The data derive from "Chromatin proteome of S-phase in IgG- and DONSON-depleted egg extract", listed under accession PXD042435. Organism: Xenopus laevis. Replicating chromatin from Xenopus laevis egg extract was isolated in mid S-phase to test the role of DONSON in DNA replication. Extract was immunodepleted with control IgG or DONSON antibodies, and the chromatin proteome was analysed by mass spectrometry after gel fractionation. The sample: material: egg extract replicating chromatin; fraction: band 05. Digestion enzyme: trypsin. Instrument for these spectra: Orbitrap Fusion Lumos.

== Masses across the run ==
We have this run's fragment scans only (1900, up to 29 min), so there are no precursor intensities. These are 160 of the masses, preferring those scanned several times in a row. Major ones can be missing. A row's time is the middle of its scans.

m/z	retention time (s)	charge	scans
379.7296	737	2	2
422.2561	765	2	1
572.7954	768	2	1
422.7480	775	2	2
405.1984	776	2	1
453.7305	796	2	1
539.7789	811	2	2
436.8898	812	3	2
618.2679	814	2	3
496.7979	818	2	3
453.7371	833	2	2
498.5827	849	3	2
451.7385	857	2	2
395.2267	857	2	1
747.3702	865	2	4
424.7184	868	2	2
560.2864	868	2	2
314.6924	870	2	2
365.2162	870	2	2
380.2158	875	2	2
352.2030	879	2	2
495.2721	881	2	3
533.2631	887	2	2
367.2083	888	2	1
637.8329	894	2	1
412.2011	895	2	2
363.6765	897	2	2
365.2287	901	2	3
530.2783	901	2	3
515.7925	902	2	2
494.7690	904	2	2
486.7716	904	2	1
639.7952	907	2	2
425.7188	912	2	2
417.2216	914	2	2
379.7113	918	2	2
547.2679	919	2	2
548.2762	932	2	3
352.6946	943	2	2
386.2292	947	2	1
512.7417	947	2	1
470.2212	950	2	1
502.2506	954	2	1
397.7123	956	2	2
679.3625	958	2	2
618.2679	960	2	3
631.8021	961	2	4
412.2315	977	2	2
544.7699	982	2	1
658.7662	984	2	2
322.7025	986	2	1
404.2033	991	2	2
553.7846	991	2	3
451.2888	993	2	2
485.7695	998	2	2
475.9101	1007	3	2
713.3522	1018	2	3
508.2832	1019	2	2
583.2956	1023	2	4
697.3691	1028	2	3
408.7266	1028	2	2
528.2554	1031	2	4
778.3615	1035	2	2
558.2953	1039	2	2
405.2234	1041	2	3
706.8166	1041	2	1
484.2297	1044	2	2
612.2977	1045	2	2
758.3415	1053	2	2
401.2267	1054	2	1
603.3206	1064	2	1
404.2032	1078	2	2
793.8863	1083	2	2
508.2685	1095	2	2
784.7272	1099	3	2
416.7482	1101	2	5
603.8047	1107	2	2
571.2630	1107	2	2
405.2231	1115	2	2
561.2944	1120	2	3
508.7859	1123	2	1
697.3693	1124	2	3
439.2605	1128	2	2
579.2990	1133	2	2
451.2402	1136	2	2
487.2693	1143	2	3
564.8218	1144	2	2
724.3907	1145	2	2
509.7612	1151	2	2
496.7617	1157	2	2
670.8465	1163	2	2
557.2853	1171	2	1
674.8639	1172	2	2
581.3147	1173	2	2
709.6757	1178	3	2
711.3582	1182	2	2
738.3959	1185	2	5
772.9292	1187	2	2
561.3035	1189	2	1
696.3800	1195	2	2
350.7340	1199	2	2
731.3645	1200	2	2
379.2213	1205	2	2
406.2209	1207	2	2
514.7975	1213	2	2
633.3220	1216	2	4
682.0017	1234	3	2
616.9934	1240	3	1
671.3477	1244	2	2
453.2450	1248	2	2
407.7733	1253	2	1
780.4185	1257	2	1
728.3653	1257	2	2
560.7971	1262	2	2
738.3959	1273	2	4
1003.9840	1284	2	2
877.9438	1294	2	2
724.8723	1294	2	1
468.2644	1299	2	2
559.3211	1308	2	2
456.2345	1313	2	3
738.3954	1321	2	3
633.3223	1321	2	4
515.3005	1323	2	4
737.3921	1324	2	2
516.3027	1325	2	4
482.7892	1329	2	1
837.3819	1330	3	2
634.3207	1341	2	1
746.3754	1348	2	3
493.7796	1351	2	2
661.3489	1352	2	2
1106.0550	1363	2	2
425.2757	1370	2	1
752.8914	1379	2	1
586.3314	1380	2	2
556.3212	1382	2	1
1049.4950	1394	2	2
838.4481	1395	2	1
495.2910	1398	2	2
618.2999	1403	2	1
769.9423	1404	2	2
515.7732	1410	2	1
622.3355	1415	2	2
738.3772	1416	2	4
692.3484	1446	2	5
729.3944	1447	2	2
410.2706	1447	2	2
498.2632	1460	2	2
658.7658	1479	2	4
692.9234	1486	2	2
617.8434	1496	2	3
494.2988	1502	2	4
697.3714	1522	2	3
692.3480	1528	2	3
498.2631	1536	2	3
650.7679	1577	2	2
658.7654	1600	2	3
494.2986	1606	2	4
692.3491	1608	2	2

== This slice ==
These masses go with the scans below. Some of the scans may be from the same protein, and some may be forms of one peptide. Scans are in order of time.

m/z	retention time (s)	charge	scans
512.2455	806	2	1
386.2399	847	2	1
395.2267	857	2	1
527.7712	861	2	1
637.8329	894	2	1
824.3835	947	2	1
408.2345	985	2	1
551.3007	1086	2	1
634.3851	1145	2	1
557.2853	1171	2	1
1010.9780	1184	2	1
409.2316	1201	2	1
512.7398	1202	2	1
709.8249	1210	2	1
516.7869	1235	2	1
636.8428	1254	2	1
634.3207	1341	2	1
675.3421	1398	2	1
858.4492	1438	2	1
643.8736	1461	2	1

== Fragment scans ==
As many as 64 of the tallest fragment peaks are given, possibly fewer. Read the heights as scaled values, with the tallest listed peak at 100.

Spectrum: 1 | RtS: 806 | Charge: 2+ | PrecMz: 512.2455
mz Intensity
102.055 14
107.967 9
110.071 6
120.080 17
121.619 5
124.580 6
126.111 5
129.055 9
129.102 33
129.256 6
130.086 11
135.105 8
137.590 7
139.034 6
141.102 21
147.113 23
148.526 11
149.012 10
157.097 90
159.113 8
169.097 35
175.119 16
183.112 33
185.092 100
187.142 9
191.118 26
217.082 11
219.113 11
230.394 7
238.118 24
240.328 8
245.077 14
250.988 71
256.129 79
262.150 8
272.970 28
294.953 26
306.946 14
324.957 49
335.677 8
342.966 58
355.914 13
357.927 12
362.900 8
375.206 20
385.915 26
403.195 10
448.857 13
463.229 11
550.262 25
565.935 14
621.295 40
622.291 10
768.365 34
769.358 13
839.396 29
Candidate: SPAFASNSSR
Assignment confidence: 99%
Source protein: WD repeat and HMG-box DNA-binding protein 1 (wdhd1, O13046)
Interpreted peaks: 175.119 = y1, 262.150 = y2, 463.229 = y4, 550.262 = y5, 621.295 = y6, 768.365 = y7, 839.396 = y8, 185.092 = b2, 256.129 = b3, 403.195 = b4, 238.118 = b3-H2O, 157.097 = a2, 120.080 = immonium F

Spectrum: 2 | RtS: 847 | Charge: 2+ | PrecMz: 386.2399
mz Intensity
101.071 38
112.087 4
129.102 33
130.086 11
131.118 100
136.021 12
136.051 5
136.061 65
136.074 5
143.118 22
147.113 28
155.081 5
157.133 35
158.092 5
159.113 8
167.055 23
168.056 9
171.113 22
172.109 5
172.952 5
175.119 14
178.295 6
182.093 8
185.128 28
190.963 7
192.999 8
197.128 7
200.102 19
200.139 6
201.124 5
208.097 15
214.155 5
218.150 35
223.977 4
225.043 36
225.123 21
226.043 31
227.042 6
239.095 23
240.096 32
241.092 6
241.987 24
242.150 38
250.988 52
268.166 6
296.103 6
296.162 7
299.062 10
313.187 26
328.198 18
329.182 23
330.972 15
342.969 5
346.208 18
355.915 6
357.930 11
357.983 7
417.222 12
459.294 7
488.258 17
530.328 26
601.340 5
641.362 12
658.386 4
Candidate: LQAIQAK
Assignment confidence: 99%
Source protein: a variant or close relative of Tyrosine-protein kinase BAZ1B (baz1b, A8DZJ1)
Interpreted peaks: 147.113 = y1, 218.150 = y2, 346.208 = y3, 459.294 = y4, 530.328 = y5, 658.386 = y6, 242.150 = b2, 313.187 = b3, 129.102 = y1-H2O, 130.086 = y1-NH3, 200.139 = y2-H2O, 201.124 = y2-NH3, 328.198 = y3-H2O, 329.182 = y3-NH3, 641.362 = y6-NH3, 225.123 = b2-NH3, 296.162 = b3-NH3, 214.155 = a2, 101.071 = immonium Q

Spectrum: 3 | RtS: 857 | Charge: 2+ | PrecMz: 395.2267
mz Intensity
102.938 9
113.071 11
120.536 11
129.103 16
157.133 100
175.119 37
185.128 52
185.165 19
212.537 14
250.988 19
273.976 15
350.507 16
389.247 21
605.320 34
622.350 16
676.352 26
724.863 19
Candidate: LASEITR
Assignment confidence: 65%
Source protein: Protein outspread isoform X1 (mprip.L, A0A8J1LQ82), if the peptide is right
Interpreted peaks: 175.119 = y1, 389.247 = y3, 605.320 = y5, 676.352 = y6, 185.128 = b2, 157.133 = a2

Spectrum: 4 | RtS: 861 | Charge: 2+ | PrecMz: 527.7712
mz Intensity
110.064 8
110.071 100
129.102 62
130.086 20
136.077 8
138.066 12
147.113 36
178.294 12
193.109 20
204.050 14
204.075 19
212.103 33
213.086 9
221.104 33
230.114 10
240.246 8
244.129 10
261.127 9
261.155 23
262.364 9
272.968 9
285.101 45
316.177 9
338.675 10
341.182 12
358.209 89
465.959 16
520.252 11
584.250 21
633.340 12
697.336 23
Candidate: HM(ox)LGEIPNK
Assignment confidence: 99%
Source protein: Bifunctional 3'-5' exonuclease/ATP-dependent helicase WRN (wrn, O93530)
Interpreted peaks: 147.113 = y1, 261.155 = y2, 358.209 = y3, 285.101 = b2, 584.250 = b5, 697.336 = b6, 129.102 = y1-H2O, 130.086 = y1-NH3, 244.129 = y2-NH3, 341.182 = y3-NH3, 221.104 = b2-CH4SO, 520.252 = b5-CH4SO, 633.340 = b6-CH4SO, 212.103 = internal PN, 261.127 = internal M(ox)L, 110.071 = immonium H

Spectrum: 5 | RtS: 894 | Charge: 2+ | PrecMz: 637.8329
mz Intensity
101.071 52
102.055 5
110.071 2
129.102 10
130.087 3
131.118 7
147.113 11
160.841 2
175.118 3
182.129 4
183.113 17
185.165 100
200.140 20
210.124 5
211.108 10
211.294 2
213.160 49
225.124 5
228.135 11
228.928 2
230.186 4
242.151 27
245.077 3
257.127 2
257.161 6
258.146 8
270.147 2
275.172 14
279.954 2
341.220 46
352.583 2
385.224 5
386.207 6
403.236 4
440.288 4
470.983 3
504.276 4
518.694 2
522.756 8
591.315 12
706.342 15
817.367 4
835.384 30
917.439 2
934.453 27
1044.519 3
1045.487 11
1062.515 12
Candidate: VLQVEDSTQQK
Assignment confidence: 99%
Source protein: WD repeat and HMG-box DNA-binding protein 1 (wdhd1, O13046)
Interpreted peaks: 147.113 = y1, 275.172 = y2, 403.236 = y3, 504.276 = y4, 591.315 = y5, 706.342 = y6, 835.384 = y7, 934.453 = y8, 1062.515 = y9, 213.160 = b2, 341.220 = b3, 440.288 = b4, 129.102 = y1-H2O, 130.087 = y1-NH3, 257.161 = y2-H2O, 258.146 = y2-NH3, 385.224 = y3-H2O, 386.207 = y3-NH3, 817.367 = y7-H2O, 917.439 = y8-NH3, 1045.487 = y9-NH3, 522.756 = y9-H2O 2+, 185.165 = a2, 200.140 = internal QV-CO, 228.135 = internal QV, 242.151 = internal LQ, 245.077 = internal ED, 257.127 = internal QQ, 101.071 = immonium Q, 102.055 = immonium E

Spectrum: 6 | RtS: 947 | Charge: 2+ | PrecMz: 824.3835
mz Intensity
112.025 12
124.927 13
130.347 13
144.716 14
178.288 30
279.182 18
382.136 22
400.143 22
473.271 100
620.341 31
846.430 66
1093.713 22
Candidate: EGSSGAQGQPEFPTQK
Assignment confidence: 60%
Source protein: Bifunctional 3'-5' exonuclease/ATP-dependent helicase WRN (wrn, O93530), if the peptide is right
Interpreted peaks: 473.271 = y4, 620.341 = y5, 846.430 = y7, 400.143 = b5-H2O

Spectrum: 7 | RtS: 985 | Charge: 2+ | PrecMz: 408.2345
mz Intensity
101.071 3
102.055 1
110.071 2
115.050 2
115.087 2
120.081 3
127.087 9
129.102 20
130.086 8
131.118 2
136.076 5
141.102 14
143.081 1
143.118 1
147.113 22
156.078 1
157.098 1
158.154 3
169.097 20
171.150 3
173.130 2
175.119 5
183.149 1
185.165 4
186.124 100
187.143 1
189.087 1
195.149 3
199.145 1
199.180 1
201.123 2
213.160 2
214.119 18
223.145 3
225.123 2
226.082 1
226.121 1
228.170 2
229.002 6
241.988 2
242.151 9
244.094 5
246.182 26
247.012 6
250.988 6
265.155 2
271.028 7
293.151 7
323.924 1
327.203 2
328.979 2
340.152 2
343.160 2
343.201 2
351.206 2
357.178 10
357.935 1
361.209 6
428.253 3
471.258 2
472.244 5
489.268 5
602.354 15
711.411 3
Candidate: NVLQDVK
Assignment confidence: 98%
Source protein: Bifunctional 3'-5' exonuclease/ATP-dependent helicase WRN (wrn, O93530)
Interpreted peaks: 147.113 = y1, 246.182 = y2, 361.209 = y3, 489.268 = y4, 602.354 = y5, 214.119 = b2, 327.203 = b3, 129.102 = y1-H2O, 130.086 = y1-NH3, 228.170 = y2-H2O, 343.201 = y3-H2O, 471.258 = y4-H2O, 472.244 = y4-NH3, 186.124 = a2, 185.165 = internal VL-CO, 213.160 = internal VL, 242.151 = internal LQ, 244.094 = internal QD, 343.160 = internal QDV, 357.178 = internal LQD, 101.071 = immonium Q

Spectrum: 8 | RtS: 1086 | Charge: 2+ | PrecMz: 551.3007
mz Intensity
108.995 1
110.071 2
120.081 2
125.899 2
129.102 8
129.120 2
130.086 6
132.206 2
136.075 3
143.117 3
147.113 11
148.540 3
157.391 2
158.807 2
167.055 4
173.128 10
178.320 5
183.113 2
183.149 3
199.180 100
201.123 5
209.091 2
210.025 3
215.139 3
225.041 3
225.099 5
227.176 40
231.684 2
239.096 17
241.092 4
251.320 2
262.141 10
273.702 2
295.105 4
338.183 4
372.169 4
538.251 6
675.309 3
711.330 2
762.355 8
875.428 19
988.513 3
Candidate: IILSHFEDK
Assignment confidence: 99%
Source protein: Bifunctional 3'-5' exonuclease/ATP-dependent helicase WRN (wrn, O93530)
Interpreted peaks: 147.113 = y1, 262.141 = y2, 538.251 = y4, 675.309 = y5, 875.428 = y7, 988.513 = y8, 227.176 = b2, 129.102 = y1-H2O, 130.086 = y1-NH3, 199.180 = a2, 173.128 = internal LS-CO, 183.113 = internal LS-H2O, 201.123 = internal LS, 225.099 = internal SH, 338.183 = internal LSH, 372.169 = internal SHF, 110.071 = immonium H, 120.081 = immonium F

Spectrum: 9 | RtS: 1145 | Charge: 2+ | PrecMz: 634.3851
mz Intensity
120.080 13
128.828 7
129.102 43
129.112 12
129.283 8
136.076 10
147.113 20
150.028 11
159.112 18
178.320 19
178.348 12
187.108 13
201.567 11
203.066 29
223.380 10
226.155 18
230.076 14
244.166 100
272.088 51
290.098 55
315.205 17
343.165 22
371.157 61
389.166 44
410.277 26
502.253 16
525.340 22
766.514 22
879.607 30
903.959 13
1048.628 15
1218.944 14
Candidate: SDSVIIKPLAPK
Assignment confidence: 99%
Source protein: WD repeat and HMG-box DNA-binding protein 1 (wdhd1, O13046)
Interpreted peaks: 147.113 = y1, 244.166 = y2, 315.205 = y3, 525.340 = y5, 766.514 = y7, 879.607 = y8, 203.066 = b2, 290.098 = b3, 389.166 = b4, 502.253 = b5, 129.102 = y1-H2O, 226.155 = y2-H2O, 410.277 = y4-H2O, 272.088 = b3-H2O, 371.157 = b4-H2O, 159.112 = internal SV-CO, 187.108 = internal SV

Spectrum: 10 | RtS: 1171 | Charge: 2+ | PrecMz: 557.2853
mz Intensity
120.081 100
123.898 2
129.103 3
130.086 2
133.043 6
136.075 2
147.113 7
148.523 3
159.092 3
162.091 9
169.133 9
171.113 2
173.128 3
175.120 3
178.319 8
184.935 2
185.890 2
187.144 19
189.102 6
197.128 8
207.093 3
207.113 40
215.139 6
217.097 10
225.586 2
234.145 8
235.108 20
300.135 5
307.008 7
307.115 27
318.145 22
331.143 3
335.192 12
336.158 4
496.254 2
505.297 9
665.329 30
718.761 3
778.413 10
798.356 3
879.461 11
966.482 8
Candidate: FSTIC(cam)GLTSK
Assignment confidence: 99%
Source protein: Bifunctional 3'-5' exonuclease/ATP-dependent helicase WRN (wrn, O93530)
Interpreted peaks: 147.113 = y1, 234.145 = y2, 335.192 = y3, 505.297 = y5, 665.329 = y6, 778.413 = y7, 879.461 = y8, 235.108 = b2, 336.158 = b3, 129.103 = y1-H2O, 130.086 = y1-NH3, 217.097 = b2-H2O, 318.145 = b3-H2O, 207.113 = a2, 171.113 = internal GL, 187.144 = internal TI-CO, 197.128 = internal TI-H2O, 215.139 = internal TI, 331.143 = internal IC(cam)G, 120.081 = immonium F, 133.043 = immonium C(cam)

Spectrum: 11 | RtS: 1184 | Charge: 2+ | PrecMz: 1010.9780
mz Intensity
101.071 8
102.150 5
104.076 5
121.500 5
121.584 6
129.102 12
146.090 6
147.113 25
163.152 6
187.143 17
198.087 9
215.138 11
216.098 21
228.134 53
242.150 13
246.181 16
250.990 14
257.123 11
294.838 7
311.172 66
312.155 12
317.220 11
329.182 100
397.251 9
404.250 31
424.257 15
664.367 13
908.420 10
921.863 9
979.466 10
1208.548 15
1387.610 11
Candidate: INTLQQDNDAEDM(ox)ISAVK
Assignment confidence: 99%
Source protein: a variant or close relative of Tyrosine-protein kinase BAZ1B (baz1b, A8DZJ1)
Interpreted peaks: 147.113 = y1, 246.181 = y2, 317.220 = y3, 404.250 = y4, 664.367 = y6, 979.466 = y9, 1208.548 = y11, 228.134 = b2, 329.182 = b3, 129.102 = y1-H2O, 311.172 = b3-H2O, 312.155 = b3-NH3, 424.257 = b4-H2O, 187.143 = internal TL-CO, 198.087 = internal NT-H2O, 215.138 = internal TL, 216.098 = internal NT, 242.150 = internal LQ, 257.123 = internal QQ, 101.071 = immonium Q

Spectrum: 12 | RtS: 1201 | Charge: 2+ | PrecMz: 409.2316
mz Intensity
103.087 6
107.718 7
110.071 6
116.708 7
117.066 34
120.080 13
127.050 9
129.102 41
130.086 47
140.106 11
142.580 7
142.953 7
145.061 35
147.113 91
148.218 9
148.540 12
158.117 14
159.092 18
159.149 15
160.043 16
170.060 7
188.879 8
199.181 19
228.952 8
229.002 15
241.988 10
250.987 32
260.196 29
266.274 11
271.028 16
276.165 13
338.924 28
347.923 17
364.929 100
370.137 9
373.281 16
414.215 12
Candidate: GSNWLIK
Assignment confidence: 45%
Source protein: Bifunctional 3'-5' exonuclease/ATP-dependent helicase WRN (wrn, O93530), if the peptide is right
Interpreted peaks: 147.113 = y1, 260.196 = y2, 373.281 = y3, 145.061 = b2, 129.102 = y1-H2O, 130.086 = y1-NH3, 127.050 = b2-H2O, 117.066 = a2, 414.215 = internal NWL, 159.092 = immonium W

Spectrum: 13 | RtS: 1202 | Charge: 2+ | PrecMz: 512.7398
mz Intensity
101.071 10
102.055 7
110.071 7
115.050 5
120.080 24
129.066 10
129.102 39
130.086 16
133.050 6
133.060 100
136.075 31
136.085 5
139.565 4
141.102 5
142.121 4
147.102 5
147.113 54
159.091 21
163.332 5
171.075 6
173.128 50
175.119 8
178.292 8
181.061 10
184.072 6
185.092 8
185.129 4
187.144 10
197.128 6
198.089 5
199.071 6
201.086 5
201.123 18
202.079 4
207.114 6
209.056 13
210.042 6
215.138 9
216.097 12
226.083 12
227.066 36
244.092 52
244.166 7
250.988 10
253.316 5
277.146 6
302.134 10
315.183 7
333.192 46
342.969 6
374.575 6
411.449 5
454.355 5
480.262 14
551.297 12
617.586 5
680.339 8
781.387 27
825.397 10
Candidate: DQTEAFWK
Assignment confidence: 99%
Source protein: Bifunctional 3'-5' exonuclease/ATP-dependent helicase WRN (wrn, O93530)
Interpreted peaks: 147.113 = y1, 333.192 = y2, 480.262 = y3, 551.297 = y4, 680.339 = y5, 781.387 = y6, 244.092 = b2, 129.102 = y1-H2O, 130.086 = y1-NH3, 315.183 = y2-H2O, 226.083 = b2-H2O, 227.066 = b2-NH3, 216.097 = a2, 302.134 = internal TEA, 101.071 = immonium Q, 102.055 = immonium E, 120.080 = immonium F, 159.091 = immonium W

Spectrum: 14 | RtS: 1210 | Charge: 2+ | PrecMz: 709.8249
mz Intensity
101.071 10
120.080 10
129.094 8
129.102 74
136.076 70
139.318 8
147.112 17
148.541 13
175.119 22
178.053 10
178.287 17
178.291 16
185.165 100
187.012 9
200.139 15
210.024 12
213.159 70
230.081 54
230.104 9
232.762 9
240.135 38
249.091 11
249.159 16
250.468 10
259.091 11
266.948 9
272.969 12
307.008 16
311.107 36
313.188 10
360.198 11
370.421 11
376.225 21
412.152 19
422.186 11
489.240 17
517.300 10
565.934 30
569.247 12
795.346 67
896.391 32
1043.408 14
Candidate: VIYM(ox)TPEFC(cam)SR
Assignment confidence: 99%
Source protein: Bifunctional 3'-5' exonuclease/ATP-dependent helicase WRN (wrn, O93530)
Interpreted peaks: 175.119 = y1, 422.186 = y3, 569.247 = y4, 795.346 = y6, 896.391 = y7, 1043.408 = y8, 213.159 = b2, 376.225 = b3, 185.165 = a2, 249.091 = internal M(ox)T, 311.107 = internal YM(ox), 412.152 = internal YM(ox)T, 120.080 = immonium F, 136.076 = immonium Y

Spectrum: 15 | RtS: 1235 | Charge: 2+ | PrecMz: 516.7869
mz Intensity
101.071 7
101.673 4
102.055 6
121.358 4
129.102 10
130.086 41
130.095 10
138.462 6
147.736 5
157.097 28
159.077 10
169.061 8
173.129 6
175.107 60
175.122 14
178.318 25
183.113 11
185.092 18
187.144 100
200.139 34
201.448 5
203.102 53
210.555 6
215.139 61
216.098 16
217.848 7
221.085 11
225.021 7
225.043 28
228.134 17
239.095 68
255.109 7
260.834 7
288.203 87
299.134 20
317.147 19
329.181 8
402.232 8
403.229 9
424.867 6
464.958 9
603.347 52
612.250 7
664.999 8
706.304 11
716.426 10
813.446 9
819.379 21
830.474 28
Candidate: TTNISIDLR
Assignment confidence: 99%
Source protein: Bifunctional 3'-5' exonuclease/ATP-dependent helicase WRN (wrn, O93530)
Interpreted peaks: 175.122 = y1, 288.203 = y2, 403.229 = y3, 603.347 = y5, 716.426 = y6, 830.474 = y7, 203.102 = b2, 317.147 = b3, 813.446 = y7-NH3, 185.092 = b2-H2O, 299.134 = b3-H2O, 175.107 = a2, 329.181 = internal TNI

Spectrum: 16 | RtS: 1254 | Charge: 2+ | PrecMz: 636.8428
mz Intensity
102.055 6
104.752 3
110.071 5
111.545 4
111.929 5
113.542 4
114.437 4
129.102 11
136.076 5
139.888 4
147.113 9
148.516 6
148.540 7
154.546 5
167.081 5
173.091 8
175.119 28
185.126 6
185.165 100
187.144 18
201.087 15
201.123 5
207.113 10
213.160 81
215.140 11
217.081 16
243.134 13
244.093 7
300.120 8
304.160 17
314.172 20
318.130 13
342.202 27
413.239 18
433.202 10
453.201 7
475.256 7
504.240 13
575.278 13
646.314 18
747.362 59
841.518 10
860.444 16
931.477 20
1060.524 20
Candidate: VLEAITAAAEER
Assignment confidence: 99%
Source protein: Protein diaphanous homolog 3 (XELAEV_18013220mg, A0A974DQH9)
Interpreted peaks: 175.119 = y1, 304.160 = y2, 433.202 = y3, 504.240 = y4, 575.278 = y5, 646.314 = y6, 747.362 = y7, 860.444 = y8, 931.477 = y9, 1060.524 = y10, 213.160 = b2, 342.202 = b3, 413.239 = b4, 185.165 = a2, 173.091 = internal TA, 185.126 = internal AI, 187.144 = internal IT-CO, 201.087 = internal EA, 215.140 = internal IT, 243.134 = internal LE, 314.172 = internal LEA, 102.055 = immonium E

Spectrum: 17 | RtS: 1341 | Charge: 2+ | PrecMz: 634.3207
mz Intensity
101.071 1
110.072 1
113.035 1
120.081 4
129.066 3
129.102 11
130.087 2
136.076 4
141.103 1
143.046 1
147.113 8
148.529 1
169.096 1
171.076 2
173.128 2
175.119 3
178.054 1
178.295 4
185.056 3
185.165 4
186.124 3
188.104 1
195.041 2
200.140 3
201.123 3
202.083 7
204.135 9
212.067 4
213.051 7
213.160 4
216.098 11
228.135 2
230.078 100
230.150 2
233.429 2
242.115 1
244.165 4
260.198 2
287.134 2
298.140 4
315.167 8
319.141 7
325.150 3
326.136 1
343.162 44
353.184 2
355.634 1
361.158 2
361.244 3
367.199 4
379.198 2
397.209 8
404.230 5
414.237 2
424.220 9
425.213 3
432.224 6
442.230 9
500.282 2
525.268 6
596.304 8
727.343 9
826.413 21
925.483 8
Candidate: DNLVVMATGYGK
Assignment confidence: 99%
Source protein: Bifunctional 3'-5' exonuclease/ATP-dependent helicase WRN (wrn, O93530)
Interpreted peaks: 147.113 = y1, 204.135 = y2, 367.199 = y3, 424.220 = y4, 525.268 = y5, 596.304 = y6, 727.343 = y7, 826.413 = y8, 925.483 = y9, 230.078 = b2, 343.162 = b3, 442.230 = b4, 129.102 = y1-H2O, 130.087 = y1-NH3, 186.124 = y2-H2O, 212.067 = b2-H2O, 213.051 = b2-NH3, 325.150 = b3-H2O, 326.136 = b3-NH3, 202.083 = a2, 315.167 = a3, 414.237 = a4, 185.165 = internal LV-CO, 200.140 = internal NL-CO, 213.160 = internal LV, 228.135 = internal NL, 136.076 = immonium Y

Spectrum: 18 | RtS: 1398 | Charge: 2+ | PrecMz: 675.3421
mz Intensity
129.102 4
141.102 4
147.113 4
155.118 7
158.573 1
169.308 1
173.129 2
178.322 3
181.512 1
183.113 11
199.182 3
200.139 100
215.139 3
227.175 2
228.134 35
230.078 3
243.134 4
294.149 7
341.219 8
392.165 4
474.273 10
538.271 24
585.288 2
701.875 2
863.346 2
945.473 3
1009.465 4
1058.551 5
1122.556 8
Candidate: NILEDNLPFM(ox)K
Assignment confidence: 99%
Source protein: Bifunctional 3'-5' exonuclease/ATP-dependent helicase WRN (wrn, O93530)
Interpreted peaks: 147.113 = y1, 294.149 = y2, 538.271 = y4, 1009.465 = y8, 1122.556 = y9, 228.134 = b2, 341.219 = b3, 585.288 = b5, 129.102 = y1-H2O, 474.273 = y4-CH4SO, 945.473 = y8-CH4SO, 1058.551 = y9-CH4SO, 200.139 = a2, 199.182 = internal IL-CO, 215.139 = internal LE-CO, 227.175 = internal IL, 230.078 = internal DN, 243.134 = internal LE, 392.165 = internal PFM(ox)

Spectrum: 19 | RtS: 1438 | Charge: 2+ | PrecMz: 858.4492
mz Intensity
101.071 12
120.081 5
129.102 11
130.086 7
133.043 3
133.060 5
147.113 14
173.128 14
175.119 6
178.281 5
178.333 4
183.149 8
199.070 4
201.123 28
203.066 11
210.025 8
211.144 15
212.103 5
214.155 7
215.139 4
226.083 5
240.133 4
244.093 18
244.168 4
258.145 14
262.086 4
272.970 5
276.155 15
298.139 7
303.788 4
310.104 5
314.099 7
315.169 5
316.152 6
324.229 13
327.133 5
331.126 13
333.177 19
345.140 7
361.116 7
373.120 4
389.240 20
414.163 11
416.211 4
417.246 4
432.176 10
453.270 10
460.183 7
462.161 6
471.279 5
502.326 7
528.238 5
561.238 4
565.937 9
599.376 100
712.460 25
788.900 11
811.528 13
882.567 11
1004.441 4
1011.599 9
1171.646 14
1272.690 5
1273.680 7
Candidate: ISDQTC(cam)EAVLPLLEK
Assignment confidence: 99%
Source protein: WD repeat and HMG-box DNA-binding protein 1 (wdhd1, O13046)
Interpreted peaks: 147.113 = y1, 276.155 = y2, 389.240 = y3, 502.326 = y4, 599.376 = y5, 712.460 = y6, 811.528 = y7, 882.567 = y8, 1011.599 = y9, 1171.646 = y10, 1272.690 = y11, 201.123 = b2, 316.152 = b3, 1004.441 = b9, 129.102 = y1-H2O, 130.086 = y1-NH3, 258.145 = y2-H2O, 298.139 = b3-H2O, 528.238 = b5-NH3, 173.128 = a2, 183.149 = internal LP-CO, 203.066 = internal SD, 211.144 = internal LP, 244.093 = internal DQ, 262.086 = internal TC(cam), 324.229 = internal LPL, 327.133 = internal DQT-H2O, 331.126 = internal SDQ, 345.140 = internal DQT, 361.116 = internal C(cam)EA, 432.176 = internal SDQT, 453.270 = internal PLLE, 460.183 = internal C(cam)EAV, 101.071 = immonium Q, 133.043 = immonium C(cam)

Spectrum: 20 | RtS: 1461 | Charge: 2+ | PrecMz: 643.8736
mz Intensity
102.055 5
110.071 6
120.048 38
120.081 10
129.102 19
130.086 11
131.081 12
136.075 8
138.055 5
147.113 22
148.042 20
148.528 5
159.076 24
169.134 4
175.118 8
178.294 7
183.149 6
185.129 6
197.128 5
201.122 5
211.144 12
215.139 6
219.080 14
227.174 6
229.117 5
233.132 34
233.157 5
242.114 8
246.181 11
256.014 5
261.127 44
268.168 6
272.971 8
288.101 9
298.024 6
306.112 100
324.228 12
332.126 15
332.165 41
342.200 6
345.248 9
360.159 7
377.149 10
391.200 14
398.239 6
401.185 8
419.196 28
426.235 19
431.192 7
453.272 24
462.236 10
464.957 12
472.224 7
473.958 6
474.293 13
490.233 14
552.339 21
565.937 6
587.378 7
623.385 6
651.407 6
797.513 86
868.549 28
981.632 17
Candidate: SAM(ox)LAPLLEVVK
Assignment confidence: 99%
Source protein: Bifunctional 3'-5' exonuclease/ATP-dependent helicase WRN (wrn, O93530)
Interpreted peaks: 147.113 = y1, 246.181 = y2, 345.248 = y3, 474.293 = y4, 587.378 = y5, 797.513 = y7, 868.549 = y8, 981.632 = y9, 159.076 = b2, 306.112 = b3, 419.196 = b4, 490.233 = b5, 129.102 = y1-H2O, 130.086 = y1-NH3, 242.114 = b3-CH4SO, 288.101 = b3-H2O, 401.185 = b4-H2O, 426.235 = b5-CH4SO, 472.224 = b5-H2O, 131.081 = a2, 391.200 = a4, 462.236 = a5, 183.149 = internal PL-CO, 185.129 = internal LA, 201.122 = internal EV-CO, 211.144 = internal PL, 219.080 = internal AM(ox), 227.174 = internal LL, 229.117 = internal EV, 233.132 = internal M(ox)L-CO, 261.127 = internal M(ox)L, 324.228 = internal PLL, 332.165 = internal AM(ox)L, 342.200 = internal LEV, 453.272 = internal PLLE, 552.339 = internal PLLEV, 651.407 = internal PLLEVV, 102.055 = immonium E

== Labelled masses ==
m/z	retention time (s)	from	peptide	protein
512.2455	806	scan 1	SPAFASNSSR	wdhd1
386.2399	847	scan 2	LQAIQAK	a variant or close relative of baz1b
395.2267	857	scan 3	LASEITR (uncertain)	mprip.L, if the peptide is right
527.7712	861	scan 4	HM(ox)LGEIPNK	wrn
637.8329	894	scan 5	VLQVEDSTQQK	wdhd1
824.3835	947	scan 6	EGSSGAQGQPEFPTQK (uncertain)	wrn, if the peptide is right
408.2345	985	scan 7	NVLQDVK	wrn
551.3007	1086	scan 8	IILSHFEDK	wrn
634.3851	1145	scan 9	SDSVIIKPLAPK	wdhd1
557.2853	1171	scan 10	FSTIC(cam)GLTSK	wrn
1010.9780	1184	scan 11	INTLQQDNDAEDM(ox)ISAVK	a variant or close relative of baz1b
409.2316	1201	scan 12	GSNWLIK (only a guess)	wrn, if the peptide is right
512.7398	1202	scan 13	DQTEAFWK	wrn
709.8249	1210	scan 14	VIYM(ox)TPEFC(cam)SR	wrn
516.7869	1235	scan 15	TTNISIDLR	wrn
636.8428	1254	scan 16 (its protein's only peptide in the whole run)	VLEAITAAAEER	Protein diaphanous homolog 3 (A0A974DQH9) (rests on one peptide)
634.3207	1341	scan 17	DNLVVMATGYGK	wrn
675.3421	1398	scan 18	NILEDNLPFM(ox)K	wrn
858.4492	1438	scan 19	ISDQTC(cam)EAVLPLLEK	wdhd1
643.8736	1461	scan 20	SAM(ox)LAPLLEVVK	wrn

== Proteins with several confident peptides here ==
- Scans 1, 5, 9 and 19: 4 peptides of WD repeat and HMG-box DNA-binding protein 1 (wdhd1, O13046). These scans cover residues 120-130, 165-179, 923-932 and 958-969 of its 1127 residues.
- Scans 2 and 11: 2 peptides of Tyrosine-protein kinase BAZ1B (baz1b, A8DZJ1) or of its close relatives.
- Scans 4, 7, 8, 10, 13, 14, 15, 17, 18 and 20: 10 peptides of Bifunctional 3'-5' exonuclease/ATP-dependent helicase WRN (wrn, O93530). These scans cover residues 32-42, 507-518, 567-573, 579-589, 684-692, 821-829, 855-863, 952-959, 980-989 and 1157-1168 of its 1436 residues. Scans 6 and 12 may belong here too.